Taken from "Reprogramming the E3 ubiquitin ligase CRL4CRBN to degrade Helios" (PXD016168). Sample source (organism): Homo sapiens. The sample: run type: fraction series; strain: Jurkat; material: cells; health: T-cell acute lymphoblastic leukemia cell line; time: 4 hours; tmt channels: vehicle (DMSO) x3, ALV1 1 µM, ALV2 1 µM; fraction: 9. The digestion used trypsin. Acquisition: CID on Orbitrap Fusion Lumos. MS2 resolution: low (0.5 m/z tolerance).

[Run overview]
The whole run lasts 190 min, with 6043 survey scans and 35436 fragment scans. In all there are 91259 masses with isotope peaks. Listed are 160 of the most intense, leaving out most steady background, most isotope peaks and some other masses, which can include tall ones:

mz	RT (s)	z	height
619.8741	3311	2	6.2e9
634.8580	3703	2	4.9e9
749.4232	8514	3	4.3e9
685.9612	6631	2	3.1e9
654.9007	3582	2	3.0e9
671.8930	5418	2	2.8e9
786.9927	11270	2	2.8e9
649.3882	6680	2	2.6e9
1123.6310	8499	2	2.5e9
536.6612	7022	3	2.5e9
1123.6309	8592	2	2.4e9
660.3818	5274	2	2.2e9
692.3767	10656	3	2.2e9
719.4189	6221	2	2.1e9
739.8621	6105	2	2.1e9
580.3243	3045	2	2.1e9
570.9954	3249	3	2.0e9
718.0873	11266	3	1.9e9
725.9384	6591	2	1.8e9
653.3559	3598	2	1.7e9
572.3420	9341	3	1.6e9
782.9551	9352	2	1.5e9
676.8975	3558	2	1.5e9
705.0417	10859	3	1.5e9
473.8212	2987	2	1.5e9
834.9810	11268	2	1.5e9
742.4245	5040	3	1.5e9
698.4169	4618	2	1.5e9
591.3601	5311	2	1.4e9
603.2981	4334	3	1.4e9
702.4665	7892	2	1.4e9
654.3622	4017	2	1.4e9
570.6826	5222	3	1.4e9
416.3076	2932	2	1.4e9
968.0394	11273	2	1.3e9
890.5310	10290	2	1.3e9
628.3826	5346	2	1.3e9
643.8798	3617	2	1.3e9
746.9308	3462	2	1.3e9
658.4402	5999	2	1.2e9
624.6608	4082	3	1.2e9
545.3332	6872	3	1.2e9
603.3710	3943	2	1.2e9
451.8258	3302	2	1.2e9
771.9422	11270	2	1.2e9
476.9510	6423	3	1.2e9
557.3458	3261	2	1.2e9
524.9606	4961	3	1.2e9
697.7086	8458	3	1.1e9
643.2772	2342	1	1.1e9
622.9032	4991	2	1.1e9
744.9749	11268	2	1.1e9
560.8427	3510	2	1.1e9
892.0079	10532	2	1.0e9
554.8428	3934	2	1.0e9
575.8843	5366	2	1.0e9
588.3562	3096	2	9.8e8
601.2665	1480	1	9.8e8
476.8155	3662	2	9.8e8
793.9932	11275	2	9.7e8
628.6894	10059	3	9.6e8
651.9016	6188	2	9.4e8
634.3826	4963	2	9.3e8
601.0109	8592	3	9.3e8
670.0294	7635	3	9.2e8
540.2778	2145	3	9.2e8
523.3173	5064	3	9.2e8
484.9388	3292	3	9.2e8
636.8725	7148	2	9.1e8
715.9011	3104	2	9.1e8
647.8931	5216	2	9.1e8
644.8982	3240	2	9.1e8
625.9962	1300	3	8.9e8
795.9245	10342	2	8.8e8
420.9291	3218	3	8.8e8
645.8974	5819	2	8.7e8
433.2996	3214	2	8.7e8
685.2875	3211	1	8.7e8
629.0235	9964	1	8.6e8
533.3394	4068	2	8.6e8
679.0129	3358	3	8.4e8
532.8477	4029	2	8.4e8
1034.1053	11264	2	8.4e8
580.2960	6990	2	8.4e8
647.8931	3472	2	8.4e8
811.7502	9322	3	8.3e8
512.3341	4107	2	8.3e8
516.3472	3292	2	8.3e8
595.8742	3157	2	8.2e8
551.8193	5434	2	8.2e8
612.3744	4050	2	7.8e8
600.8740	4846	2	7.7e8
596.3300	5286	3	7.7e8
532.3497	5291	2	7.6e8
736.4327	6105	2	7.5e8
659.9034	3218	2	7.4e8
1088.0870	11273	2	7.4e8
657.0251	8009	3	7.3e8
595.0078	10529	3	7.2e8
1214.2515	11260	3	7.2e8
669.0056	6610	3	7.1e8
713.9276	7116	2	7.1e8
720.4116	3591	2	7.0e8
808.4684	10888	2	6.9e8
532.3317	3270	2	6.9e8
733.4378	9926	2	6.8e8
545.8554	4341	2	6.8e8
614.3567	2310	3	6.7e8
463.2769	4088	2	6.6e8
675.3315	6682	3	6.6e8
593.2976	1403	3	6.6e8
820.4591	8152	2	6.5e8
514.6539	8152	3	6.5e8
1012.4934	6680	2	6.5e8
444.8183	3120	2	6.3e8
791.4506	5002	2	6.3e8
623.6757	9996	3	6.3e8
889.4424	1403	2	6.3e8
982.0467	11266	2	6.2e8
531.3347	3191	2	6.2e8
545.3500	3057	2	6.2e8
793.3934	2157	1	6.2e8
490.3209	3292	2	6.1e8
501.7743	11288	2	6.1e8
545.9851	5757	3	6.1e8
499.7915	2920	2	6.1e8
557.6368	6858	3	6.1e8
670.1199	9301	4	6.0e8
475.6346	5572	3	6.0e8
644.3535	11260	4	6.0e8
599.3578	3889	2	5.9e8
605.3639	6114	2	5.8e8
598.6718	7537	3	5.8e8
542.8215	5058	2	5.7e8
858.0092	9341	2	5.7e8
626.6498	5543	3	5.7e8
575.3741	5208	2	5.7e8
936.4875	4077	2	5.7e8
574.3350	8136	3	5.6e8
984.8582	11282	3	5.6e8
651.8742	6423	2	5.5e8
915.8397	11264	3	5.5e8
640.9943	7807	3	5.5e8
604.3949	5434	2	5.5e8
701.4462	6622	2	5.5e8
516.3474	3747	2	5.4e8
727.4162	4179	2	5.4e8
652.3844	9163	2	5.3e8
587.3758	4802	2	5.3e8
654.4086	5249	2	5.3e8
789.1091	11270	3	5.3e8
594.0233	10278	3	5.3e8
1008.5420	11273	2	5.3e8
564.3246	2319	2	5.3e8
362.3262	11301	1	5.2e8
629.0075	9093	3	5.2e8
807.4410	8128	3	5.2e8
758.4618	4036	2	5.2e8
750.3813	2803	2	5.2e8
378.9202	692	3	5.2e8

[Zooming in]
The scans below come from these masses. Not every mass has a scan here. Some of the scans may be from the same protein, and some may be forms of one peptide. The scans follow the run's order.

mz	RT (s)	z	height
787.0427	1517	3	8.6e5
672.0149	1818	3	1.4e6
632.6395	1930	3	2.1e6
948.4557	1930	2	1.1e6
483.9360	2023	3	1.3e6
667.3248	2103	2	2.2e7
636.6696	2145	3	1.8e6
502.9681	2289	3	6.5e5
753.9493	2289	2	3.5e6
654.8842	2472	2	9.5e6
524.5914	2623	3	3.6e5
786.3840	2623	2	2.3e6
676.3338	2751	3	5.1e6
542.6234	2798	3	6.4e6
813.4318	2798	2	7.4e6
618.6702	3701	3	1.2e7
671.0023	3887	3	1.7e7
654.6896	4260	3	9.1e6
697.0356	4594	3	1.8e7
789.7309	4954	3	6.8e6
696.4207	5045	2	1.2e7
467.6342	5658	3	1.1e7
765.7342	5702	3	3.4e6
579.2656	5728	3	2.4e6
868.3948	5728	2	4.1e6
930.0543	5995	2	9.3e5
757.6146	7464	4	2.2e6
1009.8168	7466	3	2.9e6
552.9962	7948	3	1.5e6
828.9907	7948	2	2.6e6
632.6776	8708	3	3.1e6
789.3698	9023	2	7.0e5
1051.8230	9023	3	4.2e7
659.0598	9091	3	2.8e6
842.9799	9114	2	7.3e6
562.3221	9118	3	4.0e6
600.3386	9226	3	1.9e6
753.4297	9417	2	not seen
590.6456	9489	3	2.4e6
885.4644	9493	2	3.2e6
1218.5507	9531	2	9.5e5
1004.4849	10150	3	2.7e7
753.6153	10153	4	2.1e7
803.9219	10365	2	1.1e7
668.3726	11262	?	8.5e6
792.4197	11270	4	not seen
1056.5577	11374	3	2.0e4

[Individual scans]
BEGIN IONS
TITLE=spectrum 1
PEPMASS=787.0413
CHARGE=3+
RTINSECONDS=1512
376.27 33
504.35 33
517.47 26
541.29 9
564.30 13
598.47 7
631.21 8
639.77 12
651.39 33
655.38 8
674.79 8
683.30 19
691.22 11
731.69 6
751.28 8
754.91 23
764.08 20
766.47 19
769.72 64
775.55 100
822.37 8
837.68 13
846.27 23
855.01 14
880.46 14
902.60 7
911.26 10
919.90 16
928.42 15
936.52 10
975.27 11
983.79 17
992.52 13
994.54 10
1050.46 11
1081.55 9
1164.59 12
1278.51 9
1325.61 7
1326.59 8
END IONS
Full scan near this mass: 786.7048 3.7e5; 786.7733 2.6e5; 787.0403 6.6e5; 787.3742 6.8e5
Ranking:
- [TMT6plex]-GNYSGNNNNNSNNDFQK[TMT6plex] 0.99
Interpreted peaks: y_1 at 376.27; y_2 at 504.35; y_7^2+ at 541.29; b_3 at 564.30; y_8^2+ at 598.47; b_10^2+ at 639.77; y_3 at 651.39; y_9^2+ at 655.38; b_11^2+ at 683.30; y_4 at 766.47; y_11^2+ at 769.72; b_6 at 822.37; y_13^2+ or b_14^2+ at 855.01; y_5 at 880.46; b_15^2+ at 928.42; b_7 at 936.52; b_16^2+ at 992.52; y_6 at 994.54; b_8 at 1050.46; y_7 at 1081.55; b_9 at 1164.59; b_10 at 1278.51

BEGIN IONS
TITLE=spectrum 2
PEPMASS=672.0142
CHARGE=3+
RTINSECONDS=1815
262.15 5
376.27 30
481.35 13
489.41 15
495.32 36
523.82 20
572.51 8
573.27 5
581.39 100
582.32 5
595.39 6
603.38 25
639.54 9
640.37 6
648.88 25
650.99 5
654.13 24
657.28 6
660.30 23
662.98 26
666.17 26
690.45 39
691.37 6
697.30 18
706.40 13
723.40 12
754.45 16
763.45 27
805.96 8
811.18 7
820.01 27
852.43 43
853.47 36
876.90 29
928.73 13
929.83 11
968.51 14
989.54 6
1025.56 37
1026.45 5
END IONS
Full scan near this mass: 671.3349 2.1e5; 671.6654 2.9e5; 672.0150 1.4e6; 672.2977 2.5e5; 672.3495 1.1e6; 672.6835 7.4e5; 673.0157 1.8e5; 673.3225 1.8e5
Ranking:
- [TMT6plex]-YTTQEHGDYSNIK[TMT6plex] 0.99
Interpreted peaks: y_1 at 376.27; y_2 at 489.41; b_6^2+ at 495.32; b_7^2+ at 523.82; b_8^2+ at 581.39; b_3 at 595.39; y_3 at 603.38; b_9^2+ at 662.98; parent-H2O^3+ at 666.17; y_4 at 690.45; y_4 M+1 at 691.37; b_10-H2O^2+ at 697.30; b_10^2+ or b_4-NH3 at 706.40; b_4 at 723.40; b_11-H2O^2+ at 754.45; b_11^2+ at 763.45; b_12^2+ at 820.01; b_5 at 852.43; y_5 at 853.47; y_6 at 968.51; b_6 at 989.54; y_7 at 1025.56; y_7 M+1 at 1026.45

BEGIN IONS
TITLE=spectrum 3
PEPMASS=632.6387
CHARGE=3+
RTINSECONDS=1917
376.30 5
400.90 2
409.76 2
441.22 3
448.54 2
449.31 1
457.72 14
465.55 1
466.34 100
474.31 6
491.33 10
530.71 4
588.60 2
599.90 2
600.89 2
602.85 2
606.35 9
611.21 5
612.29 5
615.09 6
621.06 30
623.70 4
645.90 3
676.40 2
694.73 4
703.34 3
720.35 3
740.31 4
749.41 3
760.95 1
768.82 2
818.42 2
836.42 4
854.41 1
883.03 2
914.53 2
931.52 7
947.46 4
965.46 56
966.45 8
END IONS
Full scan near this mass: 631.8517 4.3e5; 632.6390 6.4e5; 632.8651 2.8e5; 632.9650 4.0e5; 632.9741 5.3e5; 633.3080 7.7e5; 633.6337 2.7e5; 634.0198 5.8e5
Ranking:
- [TMT6plex]-FAEDGSEPNNDDK[TMT6plex] 0.99
Interpreted peaks: y_1 at 376.30; y_6-NH3^2+ or y_6-H2O^2+ at 457.72; y_6^2+ at 466.34; y_2 at 491.33; y_7^2+ at 530.71; y_3 at 606.35; b_10^2+ at 645.90; y_4 at 720.35; b_5 at 749.41; b_6 at 836.42; y_6 at 931.52; b_7-H2O at 947.46; b_7 at 965.46; b_7 M+1 at 966.45

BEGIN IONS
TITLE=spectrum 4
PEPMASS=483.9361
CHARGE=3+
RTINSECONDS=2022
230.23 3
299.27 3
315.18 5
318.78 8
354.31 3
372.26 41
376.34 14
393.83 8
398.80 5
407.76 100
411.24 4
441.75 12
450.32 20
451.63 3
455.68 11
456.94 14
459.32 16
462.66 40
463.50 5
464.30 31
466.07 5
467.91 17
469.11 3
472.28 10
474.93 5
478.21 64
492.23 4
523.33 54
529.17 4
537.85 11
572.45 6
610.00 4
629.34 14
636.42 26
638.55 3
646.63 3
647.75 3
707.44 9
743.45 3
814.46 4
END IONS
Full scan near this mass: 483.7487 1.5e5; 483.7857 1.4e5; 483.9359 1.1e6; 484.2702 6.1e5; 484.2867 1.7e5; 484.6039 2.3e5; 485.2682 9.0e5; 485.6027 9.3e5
Ranking:
- [TMT6plex]-FDHNAIM[Oxidation]K[TMT6plex] 0.99
Interpreted peaks: b_3^2+ at 315.18; y_3^2+ at 318.78; y_4^2+ at 354.31; b_4^2+ at 372.26; y_1 at 376.34; b_5-H2O^2+ at 398.80; b_5^2+ at 407.76; y_5^2+ at 411.24; a_2 or b_6^2+ at 464.30; parent-H2O^3+ at 478.21; b_2 at 492.23; y_2 at 523.33; b_3 at 629.34; y_3 at 636.42; y_4 at 707.44; b_4 at 743.45; b_5 at 814.46

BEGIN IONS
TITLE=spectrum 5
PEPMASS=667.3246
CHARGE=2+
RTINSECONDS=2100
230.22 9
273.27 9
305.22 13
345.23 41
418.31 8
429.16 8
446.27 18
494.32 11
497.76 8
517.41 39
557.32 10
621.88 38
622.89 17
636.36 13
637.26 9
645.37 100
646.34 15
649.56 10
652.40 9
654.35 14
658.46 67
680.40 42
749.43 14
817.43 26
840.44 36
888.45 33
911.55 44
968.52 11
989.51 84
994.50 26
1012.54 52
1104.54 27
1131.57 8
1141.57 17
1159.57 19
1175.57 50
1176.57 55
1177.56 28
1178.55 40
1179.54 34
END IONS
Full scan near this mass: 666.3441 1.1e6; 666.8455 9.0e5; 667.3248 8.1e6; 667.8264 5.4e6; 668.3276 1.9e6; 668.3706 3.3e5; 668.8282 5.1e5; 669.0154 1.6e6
Ranking:
- [TMT6plex]-DTAYC[Carbamidomethyl]ATFR 0.99
Interpreted peaks: y_2-NH3 at 305.22; b_1 at 345.23; a_2 at 418.31; b_2-NH3 at 429.16; b_2 at 446.27; y_4 at 494.32; b_3 at 517.41; y_5-H2O at 636.36; a_4 at 652.40; y_5 at 654.35; parent-H2O^2+ at 658.46; b_4 at 680.40; y_6 at 817.43; b_5 at 840.44; y_7 at 888.45; b_6 at 911.55; y_8 at 989.51; b_7-H2O at 994.50; b_7 at 1012.54; a_8 at 1131.57; b_8-H2O at 1141.57; b_8 at 1159.57

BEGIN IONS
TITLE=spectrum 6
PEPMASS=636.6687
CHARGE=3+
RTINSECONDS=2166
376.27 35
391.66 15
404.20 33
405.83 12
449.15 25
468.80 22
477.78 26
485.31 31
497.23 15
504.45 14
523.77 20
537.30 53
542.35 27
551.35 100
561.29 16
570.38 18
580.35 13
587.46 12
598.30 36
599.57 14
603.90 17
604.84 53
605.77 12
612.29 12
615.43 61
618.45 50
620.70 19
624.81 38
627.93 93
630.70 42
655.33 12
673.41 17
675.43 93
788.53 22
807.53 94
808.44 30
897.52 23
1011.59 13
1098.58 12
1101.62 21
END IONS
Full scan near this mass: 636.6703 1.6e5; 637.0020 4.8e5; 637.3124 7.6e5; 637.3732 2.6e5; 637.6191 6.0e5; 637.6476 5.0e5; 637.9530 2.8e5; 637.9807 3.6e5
Ranking:
- [TMT6plex]-APSTSHSGFPPVANGPR 0.90
Interpreted peaks: y_8^2+ at 404.20; b_6^2+ at 405.83; b_7^2+ at 449.15; b_8-H2O^2+ or y_9-H2O^2+ at 468.80; y_9^2+ or b_8^2+ at 477.78; b_3 at 485.31; y_15^3+ at 504.45; b_9-H2O^2+ at 542.35; b_9^2+ at 551.35; y_12^2+ at 618.45; parent-H2O^3+ at 630.70; b_5-H2O at 655.33; b_5 at 673.41; y_8 at 807.53; y_8 M+1 at 808.44; b_7 at 897.52; y_10 at 1011.59; y_11 at 1098.58; b_9 at 1101.62

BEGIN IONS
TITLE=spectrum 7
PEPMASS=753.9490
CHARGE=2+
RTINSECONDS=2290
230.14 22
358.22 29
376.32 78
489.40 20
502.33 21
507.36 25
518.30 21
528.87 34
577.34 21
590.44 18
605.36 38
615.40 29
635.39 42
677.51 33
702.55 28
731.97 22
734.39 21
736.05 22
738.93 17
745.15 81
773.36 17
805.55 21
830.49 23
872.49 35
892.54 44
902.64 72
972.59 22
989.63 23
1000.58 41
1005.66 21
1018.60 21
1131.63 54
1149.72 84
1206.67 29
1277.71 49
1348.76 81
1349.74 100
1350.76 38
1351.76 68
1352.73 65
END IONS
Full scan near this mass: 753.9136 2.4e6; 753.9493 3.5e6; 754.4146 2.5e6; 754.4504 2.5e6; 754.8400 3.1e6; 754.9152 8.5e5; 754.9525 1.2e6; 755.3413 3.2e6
Ranking:
- [TMT6plex]-QGSLSQSTLK[TMT6plex] 0.99
Interpreted peaks: b_1 at 358.22; y_1 at 376.32; y_2 at 489.40; b_3 at 502.33; y_3 at 590.44; b_4 at 615.40; y_4 at 677.51; b_5 at 702.55; parent-H2O^2+ at 745.15; y_5 at 805.55; b_6 at 830.49; y_6 at 892.54; b_8-H2O at 1000.58; y_7 at 1005.66; b_8 at 1018.60; b_9 at 1131.63; y_9 at 1149.72

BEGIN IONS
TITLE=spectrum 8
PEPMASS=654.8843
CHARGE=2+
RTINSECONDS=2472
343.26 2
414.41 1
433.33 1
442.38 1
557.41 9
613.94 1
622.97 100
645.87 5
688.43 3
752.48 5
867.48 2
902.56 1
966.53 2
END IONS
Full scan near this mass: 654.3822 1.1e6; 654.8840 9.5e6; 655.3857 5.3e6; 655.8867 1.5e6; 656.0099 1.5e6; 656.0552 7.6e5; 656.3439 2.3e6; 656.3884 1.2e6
Ranking:
- [TMT6plex]-LVDTM[Oxidation]AGK[TMT6plex] 0.99
Interpreted peaks: b_1 at 343.26; a_2 at 414.41; y_2 at 433.33; b_2 at 442.38; b_3 at 557.41; parent-H2O^2+ at 645.87; y_5 at 752.48

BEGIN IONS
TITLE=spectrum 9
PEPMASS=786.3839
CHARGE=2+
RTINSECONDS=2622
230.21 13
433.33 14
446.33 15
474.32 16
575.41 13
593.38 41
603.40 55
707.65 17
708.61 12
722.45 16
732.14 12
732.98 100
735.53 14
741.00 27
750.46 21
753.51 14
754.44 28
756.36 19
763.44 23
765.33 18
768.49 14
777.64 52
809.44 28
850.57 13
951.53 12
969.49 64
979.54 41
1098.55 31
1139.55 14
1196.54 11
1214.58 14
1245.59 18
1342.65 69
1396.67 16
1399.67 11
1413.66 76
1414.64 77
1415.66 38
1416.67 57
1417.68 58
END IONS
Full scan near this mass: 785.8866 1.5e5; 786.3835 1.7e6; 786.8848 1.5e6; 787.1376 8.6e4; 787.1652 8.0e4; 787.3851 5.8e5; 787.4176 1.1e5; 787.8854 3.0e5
Ranking:
- [TMT6plex]-PFEC[Carbamidomethyl]SEC[Carbamidomethyl]GK[TMT6plex] 0.90
- [TMT6plex]-PFEC[Carbamidomethyl]DTC[Carbamidomethyl]GK[TMT6plex] 0.05
Different peptides fit this precursor.
Interpreted peaks (top candidate): y_2 at 433.33; a_2 at 446.33; b_2 at 474.32; a_3 or y_3-H2O at 575.41; y_3 at 593.38; b_3 at 603.40; y_4 at 722.45; b_4 at 763.44; parent-H2O^2+ at 777.64; y_5 at 809.44; b_5 at 850.57; a_6 or y_6-H2O at 951.53; y_6 at 969.49; b_6 at 979.54; y_7 at 1098.55; b_7 at 1139.55; b_8 at 1196.54; y_8 at 1245.59

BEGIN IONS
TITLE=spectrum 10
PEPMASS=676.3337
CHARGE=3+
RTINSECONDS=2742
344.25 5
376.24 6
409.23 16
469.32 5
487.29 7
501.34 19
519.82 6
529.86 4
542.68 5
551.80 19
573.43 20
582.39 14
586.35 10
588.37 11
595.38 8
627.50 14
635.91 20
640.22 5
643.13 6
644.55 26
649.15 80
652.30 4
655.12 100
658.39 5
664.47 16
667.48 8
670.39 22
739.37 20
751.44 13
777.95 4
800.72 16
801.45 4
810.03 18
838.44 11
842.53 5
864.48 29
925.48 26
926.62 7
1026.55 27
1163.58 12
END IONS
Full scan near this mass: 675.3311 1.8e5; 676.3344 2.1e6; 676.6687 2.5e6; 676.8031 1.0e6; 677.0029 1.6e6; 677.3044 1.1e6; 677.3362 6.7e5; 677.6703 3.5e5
Ranking:
- [TMT6plex]-NPM[Oxidation]YIHTSVSQDFSR 0.99
Interpreted peaks: b_1 at 344.25; b_4^2+ at 376.24; y_3 at 409.23; b_6^2+ at 501.34; y_13^3+ at 529.86; b_7^2+ at 551.80; y_10-H2O^2+ at 573.43; y_10^2+ at 582.39; b_8-H2O^2+ at 586.35; b_3 at 588.37; b_8^2+ at 595.38; b_9-H2O^2+ at 635.91; y_5 at 652.30; parent-H2O^3+ at 670.39; y_6 at 739.37; b_4 at 751.44; b_12^2+ at 810.03; y_7 at 838.44; y_14^2+ at 842.53; b_5 at 864.48; y_8 at 925.48; y_8 M+1 at 926.62; y_9 at 1026.55; y_10 at 1163.58

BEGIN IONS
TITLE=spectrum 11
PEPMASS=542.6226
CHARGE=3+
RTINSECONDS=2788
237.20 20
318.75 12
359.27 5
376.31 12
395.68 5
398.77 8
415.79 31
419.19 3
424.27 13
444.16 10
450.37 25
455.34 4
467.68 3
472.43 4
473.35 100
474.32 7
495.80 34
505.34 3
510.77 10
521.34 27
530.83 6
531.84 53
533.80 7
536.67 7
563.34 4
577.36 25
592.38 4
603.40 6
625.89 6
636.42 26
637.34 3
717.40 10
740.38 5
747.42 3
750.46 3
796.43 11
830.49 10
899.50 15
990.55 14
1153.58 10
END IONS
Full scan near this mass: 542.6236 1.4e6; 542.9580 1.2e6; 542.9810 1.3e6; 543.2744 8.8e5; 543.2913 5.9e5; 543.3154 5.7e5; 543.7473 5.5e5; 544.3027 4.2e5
Ranking:
- [TMT6plex]-QAC[Carbamidomethyl]QLC[Carbamidomethyl]YPK[TMT6plex] 0.99
Interpreted peaks: y_2^2+ at 237.20; y_3^2+ at 318.75; y_1 at 376.31; y_4^2+ at 398.77; b_5^2+ at 415.79; y_2 at 473.35; y_2 M+1 at 474.32; b_6^2+ at 495.80; y_6-NH3^2+ or y_6-H2O^2+ at 510.77; parent-H2O^3+ at 536.67; b_7^2+ at 577.36; y_3 at 636.42; y_3 M+1 at 637.34; b_4 at 717.40; y_4 at 796.43; b_5 at 830.49; b_6 at 990.55; b_7 at 1153.58

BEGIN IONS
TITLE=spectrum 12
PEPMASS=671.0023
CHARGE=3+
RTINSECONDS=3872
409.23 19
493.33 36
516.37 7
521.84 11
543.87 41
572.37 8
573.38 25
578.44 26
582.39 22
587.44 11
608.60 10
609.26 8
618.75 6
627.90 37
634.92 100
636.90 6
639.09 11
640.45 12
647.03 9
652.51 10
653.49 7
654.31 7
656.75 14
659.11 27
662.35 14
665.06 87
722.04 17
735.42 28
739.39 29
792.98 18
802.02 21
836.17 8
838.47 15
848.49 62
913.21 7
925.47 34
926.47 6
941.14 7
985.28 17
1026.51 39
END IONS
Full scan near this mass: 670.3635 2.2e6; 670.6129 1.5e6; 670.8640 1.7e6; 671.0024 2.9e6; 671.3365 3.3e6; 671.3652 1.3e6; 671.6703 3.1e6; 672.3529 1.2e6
Relative to scan 10, this peptide measures about 15.99 Da lighter. Shared peaks include that scan's y_3, y_6, y_7, y_8, y_9 and y_10^2+. Shifted by that mass, divided by the ion's charge: scan 10's b_3 to 572.37, b_4 to 735.42, b_5 to 848.49, b_6^2+ to 493.33, b_7^2+ to 543.87.
Ranking:
- [TMT6plex]-NPMYIHTSVSQDFSR 0.99
Interpreted peaks: y_3 at 409.23; b_6^2+ at 493.33; b_7^2+ at 543.87; b_3 at 572.37; y_10-H2O^2+ at 573.38; b_8-H2O^2+ at 578.44; y_10^2+ at 582.39; b_8^2+ at 587.44; b_9-H2O^2+ at 627.90; b_9^2+ at 636.90; y_11^2+ at 639.09; parent-H2O^3+ at 665.06; b_4 at 735.42; y_6 at 739.39; b_12-H2O^2+ at 792.98; b_12^2+ at 802.02; y_7 at 838.47; b_5 at 848.49; y_8 at 925.47; y_8 M+1 at 926.47; y_9 at 1026.51

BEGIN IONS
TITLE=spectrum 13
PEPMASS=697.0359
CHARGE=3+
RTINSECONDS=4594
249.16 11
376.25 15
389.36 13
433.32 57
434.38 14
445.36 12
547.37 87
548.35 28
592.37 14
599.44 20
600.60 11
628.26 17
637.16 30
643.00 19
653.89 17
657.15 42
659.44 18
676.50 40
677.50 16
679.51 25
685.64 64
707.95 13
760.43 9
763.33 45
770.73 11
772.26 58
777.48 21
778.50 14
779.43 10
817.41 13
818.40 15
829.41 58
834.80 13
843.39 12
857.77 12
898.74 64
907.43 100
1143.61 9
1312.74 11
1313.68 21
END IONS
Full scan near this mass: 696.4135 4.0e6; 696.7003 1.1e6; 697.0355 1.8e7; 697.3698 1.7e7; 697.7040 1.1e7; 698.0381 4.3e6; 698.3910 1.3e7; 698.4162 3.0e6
Ranking:
- LYGAQFHPEVGLTENGK[TMT6plex] 0.99
Interpreted peaks: a_2 at 249.16; y_1 at 376.25; y_5^2+ at 389.36; y_2 at 433.32; y_2 M+1 at 434.38; y_3 at 547.37; y_3 M+1 at 548.35; y_10^2+ at 637.16; b_12^2+ at 657.15; y_16^3+ or y_4-NH3 at 659.44; y_4 at 676.50; y_4 M+1 at 677.50; y_5-NH3 at 760.43; b_14^2+ at 772.26; y_5 at 777.48; b_7 at 817.41; y_13^2+ at 843.39; b_16^2+ at 857.77; y_15^2+ at 907.43; b_12 at 1312.74

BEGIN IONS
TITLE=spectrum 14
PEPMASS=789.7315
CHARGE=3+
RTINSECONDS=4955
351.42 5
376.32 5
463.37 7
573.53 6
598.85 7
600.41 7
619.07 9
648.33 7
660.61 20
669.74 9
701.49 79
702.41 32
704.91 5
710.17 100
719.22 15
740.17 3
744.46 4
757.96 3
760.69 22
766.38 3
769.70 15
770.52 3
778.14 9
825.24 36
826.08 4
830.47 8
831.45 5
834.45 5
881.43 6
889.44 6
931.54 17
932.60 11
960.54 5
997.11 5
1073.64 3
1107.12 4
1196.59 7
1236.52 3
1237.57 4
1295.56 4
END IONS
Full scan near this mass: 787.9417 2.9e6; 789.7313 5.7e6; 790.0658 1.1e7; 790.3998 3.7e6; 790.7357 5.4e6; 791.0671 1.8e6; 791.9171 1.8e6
Ranking:
- [TMT6plex]-TQC[Carbamidomethyl]PTC[Carbamidomethyl]C[Carbamidomethyl]VTVTEPDLK[TMT6plex] 0.90
Interpreted peaks: y_4^2+ at 351.42; y_1 at 376.32; b_8^2+ at 619.07; b_9-H2O^2+ at 660.61; b_9^2+ at 669.74; y_4 at 701.49; y_4 M+1 at 702.41; b_10-H2O^2+ at 710.17; b_10^2+ at 719.22; b_11-H2O^2+ at 760.69; b_11^2+ at 769.70; b_12-H2O^2+ at 825.24; y_5 at 830.47; y_5 M+1 at 831.45; y_6 at 931.54; y_6 M+1 at 932.60; b_8 at 1236.52

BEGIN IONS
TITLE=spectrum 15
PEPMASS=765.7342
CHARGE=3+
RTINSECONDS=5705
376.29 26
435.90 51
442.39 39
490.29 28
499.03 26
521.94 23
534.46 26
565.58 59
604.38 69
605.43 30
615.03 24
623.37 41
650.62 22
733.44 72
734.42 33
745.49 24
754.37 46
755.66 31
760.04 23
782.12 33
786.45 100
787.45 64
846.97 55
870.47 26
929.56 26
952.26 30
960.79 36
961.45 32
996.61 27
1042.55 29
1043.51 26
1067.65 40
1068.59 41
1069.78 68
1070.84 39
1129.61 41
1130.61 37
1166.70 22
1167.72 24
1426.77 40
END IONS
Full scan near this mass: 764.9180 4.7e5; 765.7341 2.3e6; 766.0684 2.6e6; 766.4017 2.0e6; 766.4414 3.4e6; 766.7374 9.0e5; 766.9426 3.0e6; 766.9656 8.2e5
Ranking:
- [TMT6plex]-YVMYPIAVSGDHENNK[TMT6plex] 0.99
Interpreted peaks: y_1 at 376.29; y_5^2+ at 435.90; y_2 at 490.29; b_6^2+ at 499.03; y_7^2+ at 521.94; b_7^2+ at 534.46; y_8^2+ at 565.58; y_3 at 604.38; y_3 M+1 at 605.43; y_9^2+ at 615.03; b_3 at 623.37; y_10^2+ at 650.62; y_4 at 733.44; y_4 M+1 at 734.42; y_12^2+ at 755.66; parent-H2O^3+ at 760.04; b_12^2+ at 782.12; b_4 at 786.45; b_4 M+1 at 787.45; y_5 at 870.47; y_15^2+ at 952.26; b_15^2+ at 960.79; b_6 at 996.61; y_7 at 1042.55; b_7 at 1067.65; y_8 at 1129.61; y_8 M+1 at 1130.61; b_8 at 1166.70

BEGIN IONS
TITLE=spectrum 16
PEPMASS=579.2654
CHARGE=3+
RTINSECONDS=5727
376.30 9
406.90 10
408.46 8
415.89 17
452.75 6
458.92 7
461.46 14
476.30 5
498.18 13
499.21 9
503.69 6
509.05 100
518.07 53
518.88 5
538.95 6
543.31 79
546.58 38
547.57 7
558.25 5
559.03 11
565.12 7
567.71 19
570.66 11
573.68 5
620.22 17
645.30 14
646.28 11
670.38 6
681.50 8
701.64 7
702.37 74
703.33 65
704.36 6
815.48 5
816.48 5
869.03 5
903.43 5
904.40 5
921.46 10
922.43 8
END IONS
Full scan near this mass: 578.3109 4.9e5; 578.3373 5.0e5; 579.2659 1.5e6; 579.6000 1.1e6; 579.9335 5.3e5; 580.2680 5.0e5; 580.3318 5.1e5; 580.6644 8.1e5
Ranking:
- [TMT6plex]-MDPSC[Carbamidomethyl]TIGFYC[Carbamidomethyl]R 0.99
Interpreted peaks: y_6^2+ at 408.46; y_7^2+ at 458.92; b_6^2+ at 461.46; b_2 at 476.30; y_3 at 498.18; b_7-H2O^2+ at 509.05; b_7^2+ at 518.07; y_8^2+ at 538.95; b_8^2+ at 546.58; b_9^2+ at 620.22; y_4 at 645.30; y_5 at 702.37; y_6 at 815.48; b_6-H2O at 903.43; b_6 at 921.46

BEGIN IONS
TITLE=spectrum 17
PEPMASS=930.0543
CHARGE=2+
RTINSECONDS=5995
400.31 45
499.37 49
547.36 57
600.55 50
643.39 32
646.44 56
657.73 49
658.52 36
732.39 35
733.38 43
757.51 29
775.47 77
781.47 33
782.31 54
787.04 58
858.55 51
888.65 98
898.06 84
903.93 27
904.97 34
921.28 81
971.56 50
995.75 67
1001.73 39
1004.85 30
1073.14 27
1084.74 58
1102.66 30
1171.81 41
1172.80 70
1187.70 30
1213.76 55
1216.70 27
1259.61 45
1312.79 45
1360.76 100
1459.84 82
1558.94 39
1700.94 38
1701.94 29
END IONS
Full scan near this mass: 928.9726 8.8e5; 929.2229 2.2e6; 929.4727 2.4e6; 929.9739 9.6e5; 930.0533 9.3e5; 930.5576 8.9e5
Ranking:
- [TMT6plex]-AVVGSNTIIEVNGK[TMT6plex] 0.99
Interpreted peaks: b_2 at 400.31; b_3 at 499.37; y_3 at 547.36; b_5 at 643.39; y_4 at 646.44; b_6 at 757.51; y_5 at 775.47; b_7 at 858.55; y_6 at 888.65; parent-H2O^2+ at 921.28; b_8 at 971.56; y_7 at 1001.73; b_9 at 1084.74; y_8 at 1102.66; b_10 at 1213.76; y_9 at 1216.70; b_11 at 1312.79; y_11 at 1360.76; y_12 at 1459.84; y_13 at 1558.94

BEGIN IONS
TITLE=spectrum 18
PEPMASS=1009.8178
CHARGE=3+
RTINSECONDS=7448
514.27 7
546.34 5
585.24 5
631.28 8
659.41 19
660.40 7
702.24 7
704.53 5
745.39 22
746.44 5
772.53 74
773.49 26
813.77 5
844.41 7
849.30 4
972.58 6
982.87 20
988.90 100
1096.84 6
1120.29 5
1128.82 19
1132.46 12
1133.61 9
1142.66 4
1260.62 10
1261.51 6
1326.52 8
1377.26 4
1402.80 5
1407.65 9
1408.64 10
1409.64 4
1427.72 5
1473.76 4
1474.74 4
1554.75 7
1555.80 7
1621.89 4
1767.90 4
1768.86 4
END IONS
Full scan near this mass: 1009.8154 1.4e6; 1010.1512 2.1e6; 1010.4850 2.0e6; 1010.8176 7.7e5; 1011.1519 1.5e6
Ranking:
- [TMT6plex]-TSQLIPEM[Oxidation]QEAFFQC[Carbamidomethyl]QVC[Carbamidomethyl]AHTTR 0.99
Interpreted peaks: y_4 at 514.27; b_3 at 546.34; y_5 at 585.24; y_10^2+ or a_4 at 631.28; b_4 at 659.41; b_4 M+1 at 660.40; y_11^2+ at 704.53; y_6 at 745.39; y_6 M+1 at 746.44; b_5 at 772.53; b_5 M+1 at 773.49; y_7 at 844.41; y_8 at 972.58; y_18^2+ at 1128.82; y_9 at 1132.46; y_9 M+1 at 1133.61; y_10 at 1260.62; y_10 M+1 at 1261.51; b_10 at 1402.80; y_11 at 1407.65; b_11 at 1473.76; b_11 M+1 at 1474.74; y_12 at 1554.75; y_12 M+1 at 1555.80; b_13 at 1767.90; b_13 M+1 at 1768.86

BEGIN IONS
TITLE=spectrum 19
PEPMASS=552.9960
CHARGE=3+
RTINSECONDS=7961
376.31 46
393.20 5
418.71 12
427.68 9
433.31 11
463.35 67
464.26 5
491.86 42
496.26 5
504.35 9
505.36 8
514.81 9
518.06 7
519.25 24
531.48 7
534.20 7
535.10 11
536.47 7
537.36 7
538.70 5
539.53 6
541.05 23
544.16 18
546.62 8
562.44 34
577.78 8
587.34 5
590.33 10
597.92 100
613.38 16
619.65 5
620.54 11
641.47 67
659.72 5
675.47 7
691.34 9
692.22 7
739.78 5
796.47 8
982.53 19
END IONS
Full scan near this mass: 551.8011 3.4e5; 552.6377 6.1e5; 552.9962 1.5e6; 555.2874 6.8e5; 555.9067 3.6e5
Ranking:
- [TMT6plex]-GFGVTYQLVSK[TMT6plex] 0.99
Interpreted peaks: y_1 at 376.31; b_6-H2O^2+ at 418.71; b_6^2+ at 427.68; y_2 at 463.35; y_2 M+1 at 464.26; b_7^2+ at 491.86; y_7^2+ at 534.20; y_3 at 562.44; b_4 at 590.33; b_9^2+ at 597.92; b_10^2+ at 641.47; y_4 at 675.47; b_5 at 691.34; b_7 at 982.53

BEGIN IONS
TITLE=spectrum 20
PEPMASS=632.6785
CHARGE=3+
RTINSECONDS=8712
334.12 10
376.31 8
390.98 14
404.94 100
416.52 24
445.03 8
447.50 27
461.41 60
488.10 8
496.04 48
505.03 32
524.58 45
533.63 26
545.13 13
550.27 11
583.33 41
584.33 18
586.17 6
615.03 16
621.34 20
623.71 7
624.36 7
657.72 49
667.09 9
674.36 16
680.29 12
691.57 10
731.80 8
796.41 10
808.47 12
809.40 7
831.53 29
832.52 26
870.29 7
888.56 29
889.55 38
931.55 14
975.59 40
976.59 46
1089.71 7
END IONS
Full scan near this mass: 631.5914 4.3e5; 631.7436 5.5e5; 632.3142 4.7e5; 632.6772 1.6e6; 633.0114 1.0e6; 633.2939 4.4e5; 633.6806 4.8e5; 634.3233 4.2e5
Ranking:
- [TMT6plex]-HTDPQISGPLADLFR 0.99
Interpreted peaks: b_5^2+ at 404.94; y_7^2+ at 416.52; y_8^2+ at 445.03; b_6^2+ at 461.41; b_7-H2O^2+ at 496.04; b_7^2+ at 505.03; b_8^2+ at 533.63; y_10^2+ at 545.13; y_4 at 550.27; b_3 at 583.33; b_3 M+1 at 584.33; y_5 at 621.34; y_12^2+ at 657.72; b_11^2+ at 674.36; b_4 at 680.29; b_12^2+ at 731.80; b_5 at 808.47; b_5 M+1 at 809.40; y_7 at 831.53; y_8 at 888.56; y_9 at 975.59

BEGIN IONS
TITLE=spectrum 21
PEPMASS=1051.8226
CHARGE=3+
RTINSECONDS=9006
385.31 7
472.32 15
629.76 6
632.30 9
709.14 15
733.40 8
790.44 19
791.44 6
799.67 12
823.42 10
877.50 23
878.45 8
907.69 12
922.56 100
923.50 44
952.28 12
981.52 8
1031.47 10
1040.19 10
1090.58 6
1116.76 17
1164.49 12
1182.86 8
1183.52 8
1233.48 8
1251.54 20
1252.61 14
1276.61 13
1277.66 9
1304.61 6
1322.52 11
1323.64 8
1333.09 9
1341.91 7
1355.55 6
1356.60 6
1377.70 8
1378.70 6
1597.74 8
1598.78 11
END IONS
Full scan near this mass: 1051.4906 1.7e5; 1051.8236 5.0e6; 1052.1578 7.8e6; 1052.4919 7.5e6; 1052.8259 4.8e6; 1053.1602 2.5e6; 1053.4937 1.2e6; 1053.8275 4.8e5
Ranking:
- [TMT6plex]-YSDVEVPASVTGYSFASDGDSGTC[Carbamidomethyl]SPLR 0.99
Interpreted peaks: y_3 at 385.31; y_4 at 472.32; y_5 at 632.30; y_6 at 733.40; y_7 at 790.44; y_7 M+1 at 791.44; b_13^2+ at 799.67; b_5 at 823.42; y_8 at 877.50; y_8 M+1 at 878.45; b_15-H2O^2+ at 907.69; b_6 at 922.56; b_6 M+1 at 923.50; b_16^2+ at 952.28; y_10-H2O at 1031.47; b_8 at 1090.58; y_22^2+ at 1116.76; y_11 at 1164.49; b_21^2+ at 1182.86; y_12-H2O at 1233.48; y_12 at 1251.54; y_12 M+1 at 1252.61; b_10 at 1276.61; b_10 M+1 at 1277.66; y_13-H2O at 1304.61; y_13 at 1322.52; y_13 M+1 at 1323.64; b_24^2+ at 1341.91; b_11 at 1377.70; b_11 M+1 at 1378.70; b_13 at 1597.74

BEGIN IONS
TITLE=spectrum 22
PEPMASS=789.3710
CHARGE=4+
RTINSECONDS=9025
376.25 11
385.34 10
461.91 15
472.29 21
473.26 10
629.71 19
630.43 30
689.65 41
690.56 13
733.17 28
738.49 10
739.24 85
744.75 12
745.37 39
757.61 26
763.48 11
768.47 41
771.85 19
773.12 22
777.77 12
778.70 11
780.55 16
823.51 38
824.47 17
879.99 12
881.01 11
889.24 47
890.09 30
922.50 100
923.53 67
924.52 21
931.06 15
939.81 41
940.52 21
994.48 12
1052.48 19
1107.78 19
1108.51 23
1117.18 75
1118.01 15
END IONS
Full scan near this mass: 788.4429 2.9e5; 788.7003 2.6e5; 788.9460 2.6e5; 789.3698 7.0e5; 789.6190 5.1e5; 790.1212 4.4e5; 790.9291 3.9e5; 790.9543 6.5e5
Ranking:
- [TMT6plex]-YSDVEVPASVTGYSFASDGDSGTC[Carbamidomethyl]SPLR isolated at M+1 0.90
Interpreted peaks: y_3 at 385.34; y_4 at 472.29; y_6 at 733.17; b_5 at 823.51; b_5 M+1 at 824.47; y_17-H2O^2+ at 879.99; y_17^2+ at 889.24; b_6 at 922.50; b_6 M+1 at 923.53; y_18^2+ at 939.81

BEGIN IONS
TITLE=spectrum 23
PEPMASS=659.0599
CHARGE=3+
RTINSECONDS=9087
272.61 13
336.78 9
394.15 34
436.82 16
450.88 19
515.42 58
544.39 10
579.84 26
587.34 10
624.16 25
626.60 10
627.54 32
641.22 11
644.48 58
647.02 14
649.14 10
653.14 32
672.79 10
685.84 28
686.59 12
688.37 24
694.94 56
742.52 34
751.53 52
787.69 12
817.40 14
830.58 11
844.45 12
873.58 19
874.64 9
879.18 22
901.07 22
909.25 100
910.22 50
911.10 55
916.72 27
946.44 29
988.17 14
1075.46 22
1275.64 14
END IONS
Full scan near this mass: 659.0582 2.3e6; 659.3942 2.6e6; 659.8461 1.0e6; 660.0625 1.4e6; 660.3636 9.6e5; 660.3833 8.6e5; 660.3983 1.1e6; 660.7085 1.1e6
Ranking:
- [TMT6plex]-K[TMT6plex]LSLEEETLWLR 0.99
Interpreted peaks: b_3^2+ at 394.15; b_4^2+ at 450.88; b_5^2+ at 515.42; b_6^2+ at 579.84; y_4 at 587.34; b_7^2+ at 644.48; parent-H2O^3+ at 653.14; b_8-H2O^2+ or y_11-H2O^2+ at 685.84; y_5 at 688.37; y_11^2+ or b_8^2+ at 694.94; b_9-H2O^2+ at 742.52; b_9^2+ at 751.53; y_6 at 817.40; b_10^2+ at 844.45; b_11^2+ at 901.07; y_7 at 946.44; y_8 at 1075.46; y_10 at 1275.64

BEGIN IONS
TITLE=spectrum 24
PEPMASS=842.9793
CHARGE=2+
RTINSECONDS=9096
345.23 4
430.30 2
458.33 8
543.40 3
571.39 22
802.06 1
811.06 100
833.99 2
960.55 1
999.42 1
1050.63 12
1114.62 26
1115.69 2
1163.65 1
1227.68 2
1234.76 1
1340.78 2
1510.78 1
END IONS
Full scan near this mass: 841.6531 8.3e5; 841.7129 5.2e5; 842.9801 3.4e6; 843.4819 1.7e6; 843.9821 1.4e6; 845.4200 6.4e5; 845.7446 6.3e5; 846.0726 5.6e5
Ranking:
- [TMT6plex]-DLLPGPVTLVM[Oxidation]ER 0.99
Interpreted peaks: b_1 at 345.23; a_2 at 430.30; b_2 at 458.33; a_3 at 543.40; b_3 at 571.39; y_8 at 960.55; y_10 at 1114.62; y_10 M+1 at 1115.69; y_11 at 1227.68; b_10 at 1234.76; y_12 at 1340.78; b_12 at 1510.78

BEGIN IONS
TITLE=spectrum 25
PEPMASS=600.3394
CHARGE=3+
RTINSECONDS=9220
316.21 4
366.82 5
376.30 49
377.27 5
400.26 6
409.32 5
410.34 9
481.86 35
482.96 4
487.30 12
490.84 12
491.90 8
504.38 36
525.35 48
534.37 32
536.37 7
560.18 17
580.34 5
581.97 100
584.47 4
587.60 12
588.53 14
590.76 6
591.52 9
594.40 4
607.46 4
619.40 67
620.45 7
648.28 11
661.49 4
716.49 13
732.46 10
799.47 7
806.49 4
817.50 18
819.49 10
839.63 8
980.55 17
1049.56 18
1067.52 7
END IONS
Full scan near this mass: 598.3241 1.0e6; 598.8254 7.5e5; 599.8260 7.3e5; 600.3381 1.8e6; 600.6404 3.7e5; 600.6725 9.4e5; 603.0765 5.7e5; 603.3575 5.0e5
Ranking:
- [TMT6plex]-FPEITYSLDQK[TMT6plex] 0.99
Interpreted peaks: y_4^2+ at 366.82; y_1 at 376.30; b_1 at 377.27; b_5-H2O^2+ at 400.26; b_5^2+ at 409.32; y_5^2+ at 410.34; b_6-H2O^2+ at 481.86; y_2-NH3 at 487.30; b_6^2+ at 490.84; y_2 at 504.38; b_7-H2O^2+ at 525.35; b_7^2+ at 534.37; b_8-H2O^2+ at 581.97; parent-H2O^3+ at 594.40; y_3 at 619.40; y_3 M+1 at 620.45; b_9^2+ at 648.28; b_4 at 716.49; y_4 at 732.46; b_5-H2O at 799.47; b_5 at 817.50; y_5 at 819.49; b_6 at 980.55; b_7-H2O at 1049.56; b_7 at 1067.52

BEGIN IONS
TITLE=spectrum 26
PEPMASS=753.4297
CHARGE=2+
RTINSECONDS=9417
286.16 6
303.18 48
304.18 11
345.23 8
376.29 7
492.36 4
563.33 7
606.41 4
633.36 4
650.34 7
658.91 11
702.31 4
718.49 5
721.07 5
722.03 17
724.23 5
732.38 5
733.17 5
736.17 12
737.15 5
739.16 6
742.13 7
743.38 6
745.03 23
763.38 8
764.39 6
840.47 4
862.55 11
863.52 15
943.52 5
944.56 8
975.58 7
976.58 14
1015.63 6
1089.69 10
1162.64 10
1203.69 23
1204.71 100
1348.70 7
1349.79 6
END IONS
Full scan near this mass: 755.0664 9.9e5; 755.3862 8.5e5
Ranking:
- [TMT6plex]-DFASIVLLDQR 0.99
Interpreted peaks: y_2-NH3 at 286.16; y_2 at 303.18; b_1 at 345.23; b_2 at 492.36; b_3 at 563.33; b_4-NH3 at 633.36; b_4 at 650.34; y_6 at 743.38; b_5 at 763.38; b_6 at 862.55; y_8 at 943.52; b_7 at 975.58; b_9 at 1203.69

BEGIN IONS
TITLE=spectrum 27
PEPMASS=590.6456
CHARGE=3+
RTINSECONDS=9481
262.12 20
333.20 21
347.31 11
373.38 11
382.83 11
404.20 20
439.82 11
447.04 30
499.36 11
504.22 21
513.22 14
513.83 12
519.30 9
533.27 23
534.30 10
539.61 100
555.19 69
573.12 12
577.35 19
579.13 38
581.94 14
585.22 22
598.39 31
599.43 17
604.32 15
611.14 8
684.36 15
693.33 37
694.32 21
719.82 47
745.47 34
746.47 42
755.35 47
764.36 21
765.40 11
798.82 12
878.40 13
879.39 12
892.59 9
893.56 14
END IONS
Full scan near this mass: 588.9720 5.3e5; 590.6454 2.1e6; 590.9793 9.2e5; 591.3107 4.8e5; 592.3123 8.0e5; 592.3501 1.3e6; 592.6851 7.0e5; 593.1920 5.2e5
Ranking:
- [TMT6plex]-LGVVFFNAC[Carbamidomethyl]EAASR 0.99
Interpreted peaks: y_2 at 262.12; y_3 at 333.20; y_6^2+ at 347.31; y_7^2+ at 382.83; y_4 at 404.20; y_8^2+ at 439.82; b_3 at 499.36; y_9-H2O^2+ or b_7^2+ at 504.22; y_9^2+ at 513.22; y_5 at 533.27; y_5 M+1 at 534.30; b_8^2+ at 539.61; b_4 at 598.39; y_6 at 693.33; y_6 M+1 at 694.32; b_11^2+ at 719.82; b_5 at 745.47; b_12^2+ at 755.35; y_7 at 764.36; y_7 M+1 at 765.40; y_8 at 878.40; b_6 at 892.59

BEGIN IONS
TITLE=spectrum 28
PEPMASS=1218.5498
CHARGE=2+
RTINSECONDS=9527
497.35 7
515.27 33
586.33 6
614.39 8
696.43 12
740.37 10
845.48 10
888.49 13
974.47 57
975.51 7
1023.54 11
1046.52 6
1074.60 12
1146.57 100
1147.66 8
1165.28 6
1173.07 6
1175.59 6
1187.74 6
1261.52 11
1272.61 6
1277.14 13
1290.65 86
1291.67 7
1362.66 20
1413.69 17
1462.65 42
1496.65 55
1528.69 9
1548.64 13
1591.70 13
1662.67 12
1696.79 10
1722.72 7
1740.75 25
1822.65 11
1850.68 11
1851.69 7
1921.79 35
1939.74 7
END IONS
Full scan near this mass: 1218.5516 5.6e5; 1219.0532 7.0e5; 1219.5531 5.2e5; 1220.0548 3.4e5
Ranking:
- [TMT6plex]-GLDVC[Carbamidomethyl]NWTDGDEMQWGPAR 0.99
Interpreted peaks: b_3-H2O at 497.35; b_3 at 515.27; y_5 at 586.33; b_4 at 614.39; y_6-H2O at 696.43; y_7 at 845.48; b_6 at 888.49; y_8 at 974.47; y_8 M+1 at 975.51; a_7 at 1046.52; b_7 at 1074.60; y_10 at 1146.57; y_10 M+1 at 1147.66; b_8 at 1175.59; y_11 at 1261.52; b_9-H2O at 1272.61; b_9 at 1290.65; b_9 M+1 at 1291.67; y_12 at 1362.66; b_11 at 1462.65; y_13 at 1548.64; b_12 at 1591.70; y_14 at 1662.67; b_13 at 1722.72; y_15 at 1822.65; b_14 at 1850.68; b_14 M+1 at 1851.69; y_16 at 1921.79

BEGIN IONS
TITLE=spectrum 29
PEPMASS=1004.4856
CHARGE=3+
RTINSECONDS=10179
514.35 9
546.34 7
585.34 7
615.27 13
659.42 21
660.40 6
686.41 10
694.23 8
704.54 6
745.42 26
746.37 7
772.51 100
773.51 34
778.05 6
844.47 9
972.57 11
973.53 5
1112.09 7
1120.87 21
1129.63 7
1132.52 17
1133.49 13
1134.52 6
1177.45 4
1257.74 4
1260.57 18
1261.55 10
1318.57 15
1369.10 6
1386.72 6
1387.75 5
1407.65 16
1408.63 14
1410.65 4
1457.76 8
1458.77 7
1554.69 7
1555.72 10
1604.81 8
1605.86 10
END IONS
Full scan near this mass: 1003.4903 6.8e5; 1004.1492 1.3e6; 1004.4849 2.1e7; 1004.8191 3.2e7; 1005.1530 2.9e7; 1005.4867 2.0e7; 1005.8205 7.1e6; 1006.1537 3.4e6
Against scan 18, the neutral mass is about 16.00 Da lighter. Recurring here: that scan's y_6, y_7, y_8, y_9, y_10, y_11, y_11^2+ and y_12. Moved by the same mass, divided by the ion's charge: scan 18's b_10 to 1386.72, b_11 to 1457.76, y_18^2+ to 1120.87.
Ranking:
- [TMT6plex]-TSQLIPEMQEAFFQC[Carbamidomethyl]QVC[Carbamidomethyl]AHTTR 0.99
Interpreted peaks: y_4 at 514.35; b_3 at 546.34; y_5 at 585.34; b_4 at 659.42; b_4 M+1 at 660.40; y_11^2+ at 704.54; y_6 at 745.42; y_6 M+1 at 746.37; b_5 at 772.51; b_5 M+1 at 773.51; y_12^2+ at 778.05; y_7 at 844.47; y_8 at 972.57; y_8 M+1 at 973.53; y_18^2+ at 1120.87; b_8 at 1129.63; y_9 at 1132.52; y_9 M+1 at 1133.49; b_9 at 1257.74; y_10 at 1260.57; y_10 M+1 at 1261.55; b_20^2+ at 1318.57; b_10 at 1386.72; b_10 M+1 at 1387.75; y_11 at 1407.65; y_11 M+1 at 1408.63; b_11 at 1457.76; b_11 M+1 at 1458.77; y_12 at 1554.69; b_12 at 1604.81; b_12 M+1 at 1605.86

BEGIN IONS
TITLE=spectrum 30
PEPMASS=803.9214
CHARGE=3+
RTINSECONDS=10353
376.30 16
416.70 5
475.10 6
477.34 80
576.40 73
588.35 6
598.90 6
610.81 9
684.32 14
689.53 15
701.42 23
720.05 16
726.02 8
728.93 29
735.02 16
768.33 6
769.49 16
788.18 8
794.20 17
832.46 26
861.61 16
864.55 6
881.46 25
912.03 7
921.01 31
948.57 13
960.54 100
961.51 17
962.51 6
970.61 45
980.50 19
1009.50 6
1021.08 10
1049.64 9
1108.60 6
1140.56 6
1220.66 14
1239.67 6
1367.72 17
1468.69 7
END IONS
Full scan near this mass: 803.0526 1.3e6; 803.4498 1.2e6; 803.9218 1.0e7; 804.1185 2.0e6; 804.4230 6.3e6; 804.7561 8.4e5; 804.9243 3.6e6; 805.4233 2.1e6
Ranking: not identified

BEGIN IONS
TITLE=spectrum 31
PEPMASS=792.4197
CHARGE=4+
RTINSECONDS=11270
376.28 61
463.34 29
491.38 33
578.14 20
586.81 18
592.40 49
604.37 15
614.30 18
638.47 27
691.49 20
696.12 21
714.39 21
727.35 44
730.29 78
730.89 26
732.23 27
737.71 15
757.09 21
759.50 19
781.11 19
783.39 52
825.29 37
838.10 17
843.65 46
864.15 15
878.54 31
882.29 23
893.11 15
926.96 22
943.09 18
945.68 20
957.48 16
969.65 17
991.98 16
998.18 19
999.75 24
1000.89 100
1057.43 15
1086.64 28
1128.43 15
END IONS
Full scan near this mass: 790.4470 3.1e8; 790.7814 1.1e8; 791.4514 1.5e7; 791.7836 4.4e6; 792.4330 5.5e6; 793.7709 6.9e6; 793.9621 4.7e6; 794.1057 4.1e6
Ranking:
- [TMT6plex]-QLVLQTGALVLSDNGIC[Carbamidomethyl]C[Carbamidomethyl]IDEFDK[TMT6plex] 0.90
Interpreted peaks: y_1 at 376.28; y_2 at 491.38; y_3 at 638.47; b_12^2+ at 727.35; y_5 at 882.29; b_16^2+ at 926.96; b_7 at 969.65; b_18^2+ at 1086.64; y_18^2+ at 1128.43

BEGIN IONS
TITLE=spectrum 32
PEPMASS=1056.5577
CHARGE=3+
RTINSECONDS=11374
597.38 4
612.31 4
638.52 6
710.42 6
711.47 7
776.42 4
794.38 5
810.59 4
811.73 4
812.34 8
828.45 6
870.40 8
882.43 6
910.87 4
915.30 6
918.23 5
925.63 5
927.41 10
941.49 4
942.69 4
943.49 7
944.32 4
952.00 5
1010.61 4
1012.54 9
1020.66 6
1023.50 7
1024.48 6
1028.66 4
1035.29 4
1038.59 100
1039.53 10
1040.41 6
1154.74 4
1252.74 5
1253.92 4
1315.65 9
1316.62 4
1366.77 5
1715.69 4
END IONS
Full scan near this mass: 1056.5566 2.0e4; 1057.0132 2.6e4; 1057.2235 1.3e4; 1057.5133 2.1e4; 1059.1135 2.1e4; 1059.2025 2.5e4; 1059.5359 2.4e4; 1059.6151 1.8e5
Ranking:
- [TMT6plex]-QLVLQTGALVLSDNGIC[Carbamidomethyl]C[Carbamidomethyl]IDEFDK[TMT6plex] isolated at M+1 0.80
- [TMT6plex]-QLVLQTGALVLSDN[Deamidated]GIC[Carbamidomethyl]C[Carbamidomethyl]IDEFDK[TMT6plex] 0.05
Either deamidation, or the instrument picked a heavier isotope.
Interpreted peaks (top candidate): y_3 at 638.52; y_5 at 882.43; a_8 at 1012.54; b_8-NH3 at 1023.50; b_10 at 1252.74; b_10 M+1 at 1253.92; y_8 at 1315.65; y_8 M+1 at 1316.62

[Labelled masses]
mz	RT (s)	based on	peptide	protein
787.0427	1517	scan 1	[TMT6plex]-GNYSGNNNNNSNNDFQK[TMT6plex]	THRAP3
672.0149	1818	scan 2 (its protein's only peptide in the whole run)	[TMT6plex]-YTTQEHGDYSNIK[TMT6plex]	SPATA13 (or a close relative) (rests on one peptide)
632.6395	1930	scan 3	[TMT6plex]-FAEDGSEPNNDDK[TMT6plex]	BICD1
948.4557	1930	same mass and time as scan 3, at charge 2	[TMT6plex]-FAEDGSEPNNDDK[TMT6plex]	BICD1
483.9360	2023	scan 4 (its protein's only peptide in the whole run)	[TMT6plex]-FDHNAIM[Oxidation]K[TMT6plex]	DCP2 (rests on one peptide)
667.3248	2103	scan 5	[TMT6plex]-DTAYC[Carbamidomethyl]ATFR	UTP15
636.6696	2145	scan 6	[TMT6plex]-APSTSHSGFPPVANGPR	MAP1S
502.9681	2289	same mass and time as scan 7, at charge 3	[TMT6plex]-QGSLSQSTLK[TMT6plex]	DDX12P (or a close relative)
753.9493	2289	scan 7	[TMT6plex]-QGSLSQSTLK[TMT6plex]	DDX12P (or a close relative)
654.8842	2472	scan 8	[TMT6plex]-LVDTM[Oxidation]AGK[TMT6plex]	MED23
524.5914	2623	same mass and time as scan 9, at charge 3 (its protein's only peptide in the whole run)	[TMT6plex]-PFEC[Carbamidomethyl]SEC[Carbamidomethyl]GK[TMT6plex]	ZNF184 (or a close relative) (rests on one peptide)
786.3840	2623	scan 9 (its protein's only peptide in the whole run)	[TMT6plex]-PFEC[Carbamidomethyl]SEC[Carbamidomethyl]GK[TMT6plex]	ZNF184 (or a close relative) (rests on one peptide)
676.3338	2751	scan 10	[TMT6plex]-NPM[Oxidation]YIHTSVSQDFSR	SCML2
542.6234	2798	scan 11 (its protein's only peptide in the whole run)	[TMT6plex]-QAC[Carbamidomethyl]QLC[Carbamidomethyl]YPK[TMT6plex]	ZC3H7B (rests on one peptide)
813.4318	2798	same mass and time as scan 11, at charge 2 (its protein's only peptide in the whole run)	[TMT6plex]-QAC[Carbamidomethyl]QLC[Carbamidomethyl]YPK[TMT6plex]	ZC3H7B (rests on one peptide)
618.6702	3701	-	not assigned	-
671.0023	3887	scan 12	[TMT6plex]-NPMYIHTSVSQDFSR	SCML2
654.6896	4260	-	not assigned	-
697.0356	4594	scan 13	LYGAQFHPEVGLTENGK[TMT6plex]	GMPS
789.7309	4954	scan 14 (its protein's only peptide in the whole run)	[TMT6plex]-TQC[Carbamidomethyl]PTC[Carbamidomethyl]C[Carbamidomethyl]VTVTEPDLK[TMT6plex]	RAD18 (rests on one peptide)
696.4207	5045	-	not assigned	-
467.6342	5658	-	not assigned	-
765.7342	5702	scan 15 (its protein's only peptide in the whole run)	[TMT6plex]-YVMYPIAVSGDHENNK[TMT6plex]	ADAM17 (rests on one peptide)
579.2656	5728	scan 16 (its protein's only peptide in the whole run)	[TMT6plex]-MDPSC[Carbamidomethyl]TIGFYC[Carbamidomethyl]R	ATG4C (rests on one peptide)
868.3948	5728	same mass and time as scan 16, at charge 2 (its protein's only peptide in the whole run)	[TMT6plex]-MDPSC[Carbamidomethyl]TIGFYC[Carbamidomethyl]R	ATG4C (rests on one peptide)
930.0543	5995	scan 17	[TMT6plex]-AVVGSNTIIEVNGK[TMT6plex]	SEPTIN7
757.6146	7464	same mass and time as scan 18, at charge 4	[TMT6plex]-TSQLIPEM[Oxidation]QEAFFQC[Carbamidomethyl]QVC[Carbamidomethyl]AHTTR	MCM4
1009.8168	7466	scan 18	[TMT6plex]-TSQLIPEM[Oxidation]QEAFFQC[Carbamidomethyl]QVC[Carbamidomethyl]AHTTR	MCM4
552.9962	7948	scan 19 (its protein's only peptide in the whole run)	[TMT6plex]-GFGVTYQLVSK[TMT6plex]	RNF8 (rests on one peptide)
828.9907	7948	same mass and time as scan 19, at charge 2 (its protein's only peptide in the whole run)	[TMT6plex]-GFGVTYQLVSK[TMT6plex]	RNF8 (rests on one peptide)
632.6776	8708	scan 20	[TMT6plex]-HTDPQISGPLADLFR	SCML2
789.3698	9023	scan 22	[TMT6plex]-YSDVEVPASVTGYSFASDGDSGTC[Carbamidomethyl]SPLR isolated at M+1	ADD1
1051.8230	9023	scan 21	[TMT6plex]-YSDVEVPASVTGYSFASDGDSGTC[Carbamidomethyl]SPLR	ADD1
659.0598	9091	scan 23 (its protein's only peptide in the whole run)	[TMT6plex]-K[TMT6plex]LSLEEETLWLR	NAA25 (rests on one peptide)
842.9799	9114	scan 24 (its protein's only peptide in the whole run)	[TMT6plex]-DLLPGPVTLVM[Oxidation]ER	YRDC (rests on one peptide)
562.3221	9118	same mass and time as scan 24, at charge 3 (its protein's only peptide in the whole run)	[TMT6plex]-DLLPGPVTLVM[Oxidation]ER	YRDC (rests on one peptide)
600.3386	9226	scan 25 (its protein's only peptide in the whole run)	[TMT6plex]-FPEITYSLDQK[TMT6plex]	ARSK (rests on one peptide)
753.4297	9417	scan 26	[TMT6plex]-DFASIVLLDQR	DDX12P (or a close relative)
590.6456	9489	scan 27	[TMT6plex]-LGVVFFNAC[Carbamidomethyl]EAASR	MAP1S
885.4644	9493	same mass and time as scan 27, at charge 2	[TMT6plex]-LGVVFFNAC[Carbamidomethyl]EAASR	MAP1S
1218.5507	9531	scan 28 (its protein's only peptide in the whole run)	[TMT6plex]-GLDVC[Carbamidomethyl]NWTDGDEMQWGPAR	PAN2 (rests on one peptide)
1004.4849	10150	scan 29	[TMT6plex]-TSQLIPEMQEAFFQC[Carbamidomethyl]QVC[Carbamidomethyl]AHTTR	MCM4
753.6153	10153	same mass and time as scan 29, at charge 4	[TMT6plex]-TSQLIPEMQEAFFQC[Carbamidomethyl]QVC[Carbamidomethyl]AHTTR	MCM4
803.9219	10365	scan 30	not assigned	-
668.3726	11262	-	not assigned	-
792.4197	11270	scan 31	[TMT6plex]-QLVLQTGALVLSDNGIC[Carbamidomethyl]C[Carbamidomethyl]IDEFDK[TMT6plex]	MCM4
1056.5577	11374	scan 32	[TMT6plex]-QLVLQTGALVLSDNGIC[Carbamidomethyl]C[Carbamidomethyl]IDEFDK[TMT6plex] isolated at M+1 (uncertain)	MCM4

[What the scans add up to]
- Scans 6 and 27: 2 peptides of Microtubule-associated protein 1S (MAP1S, Q66K74). These scans cover residues 334-347 and 565-581 of its 1059 residues.
- Scans 7 and 26: 2 peptides of Putative ATP-dependent DNA helicase DDX12 (DDX12P, Q92771). These scans cover residues 606-615 and 873-883 of its 950 residues. Each could also come from a close relative.
- Scans 10, 12 and 20: 2 peptides of Sex comb on midleg-like protein 2 (SCML2, Q9UQR0). These scans cover residues 561-575 and 642-656 of its 700 residues.
- Scans 18, 29, 31 and 32: 2 peptides of DNA replication licensing factor MCM4 (MCM4, P33991). These scans cover residues 292-314 and 555-578 of its 863 residues.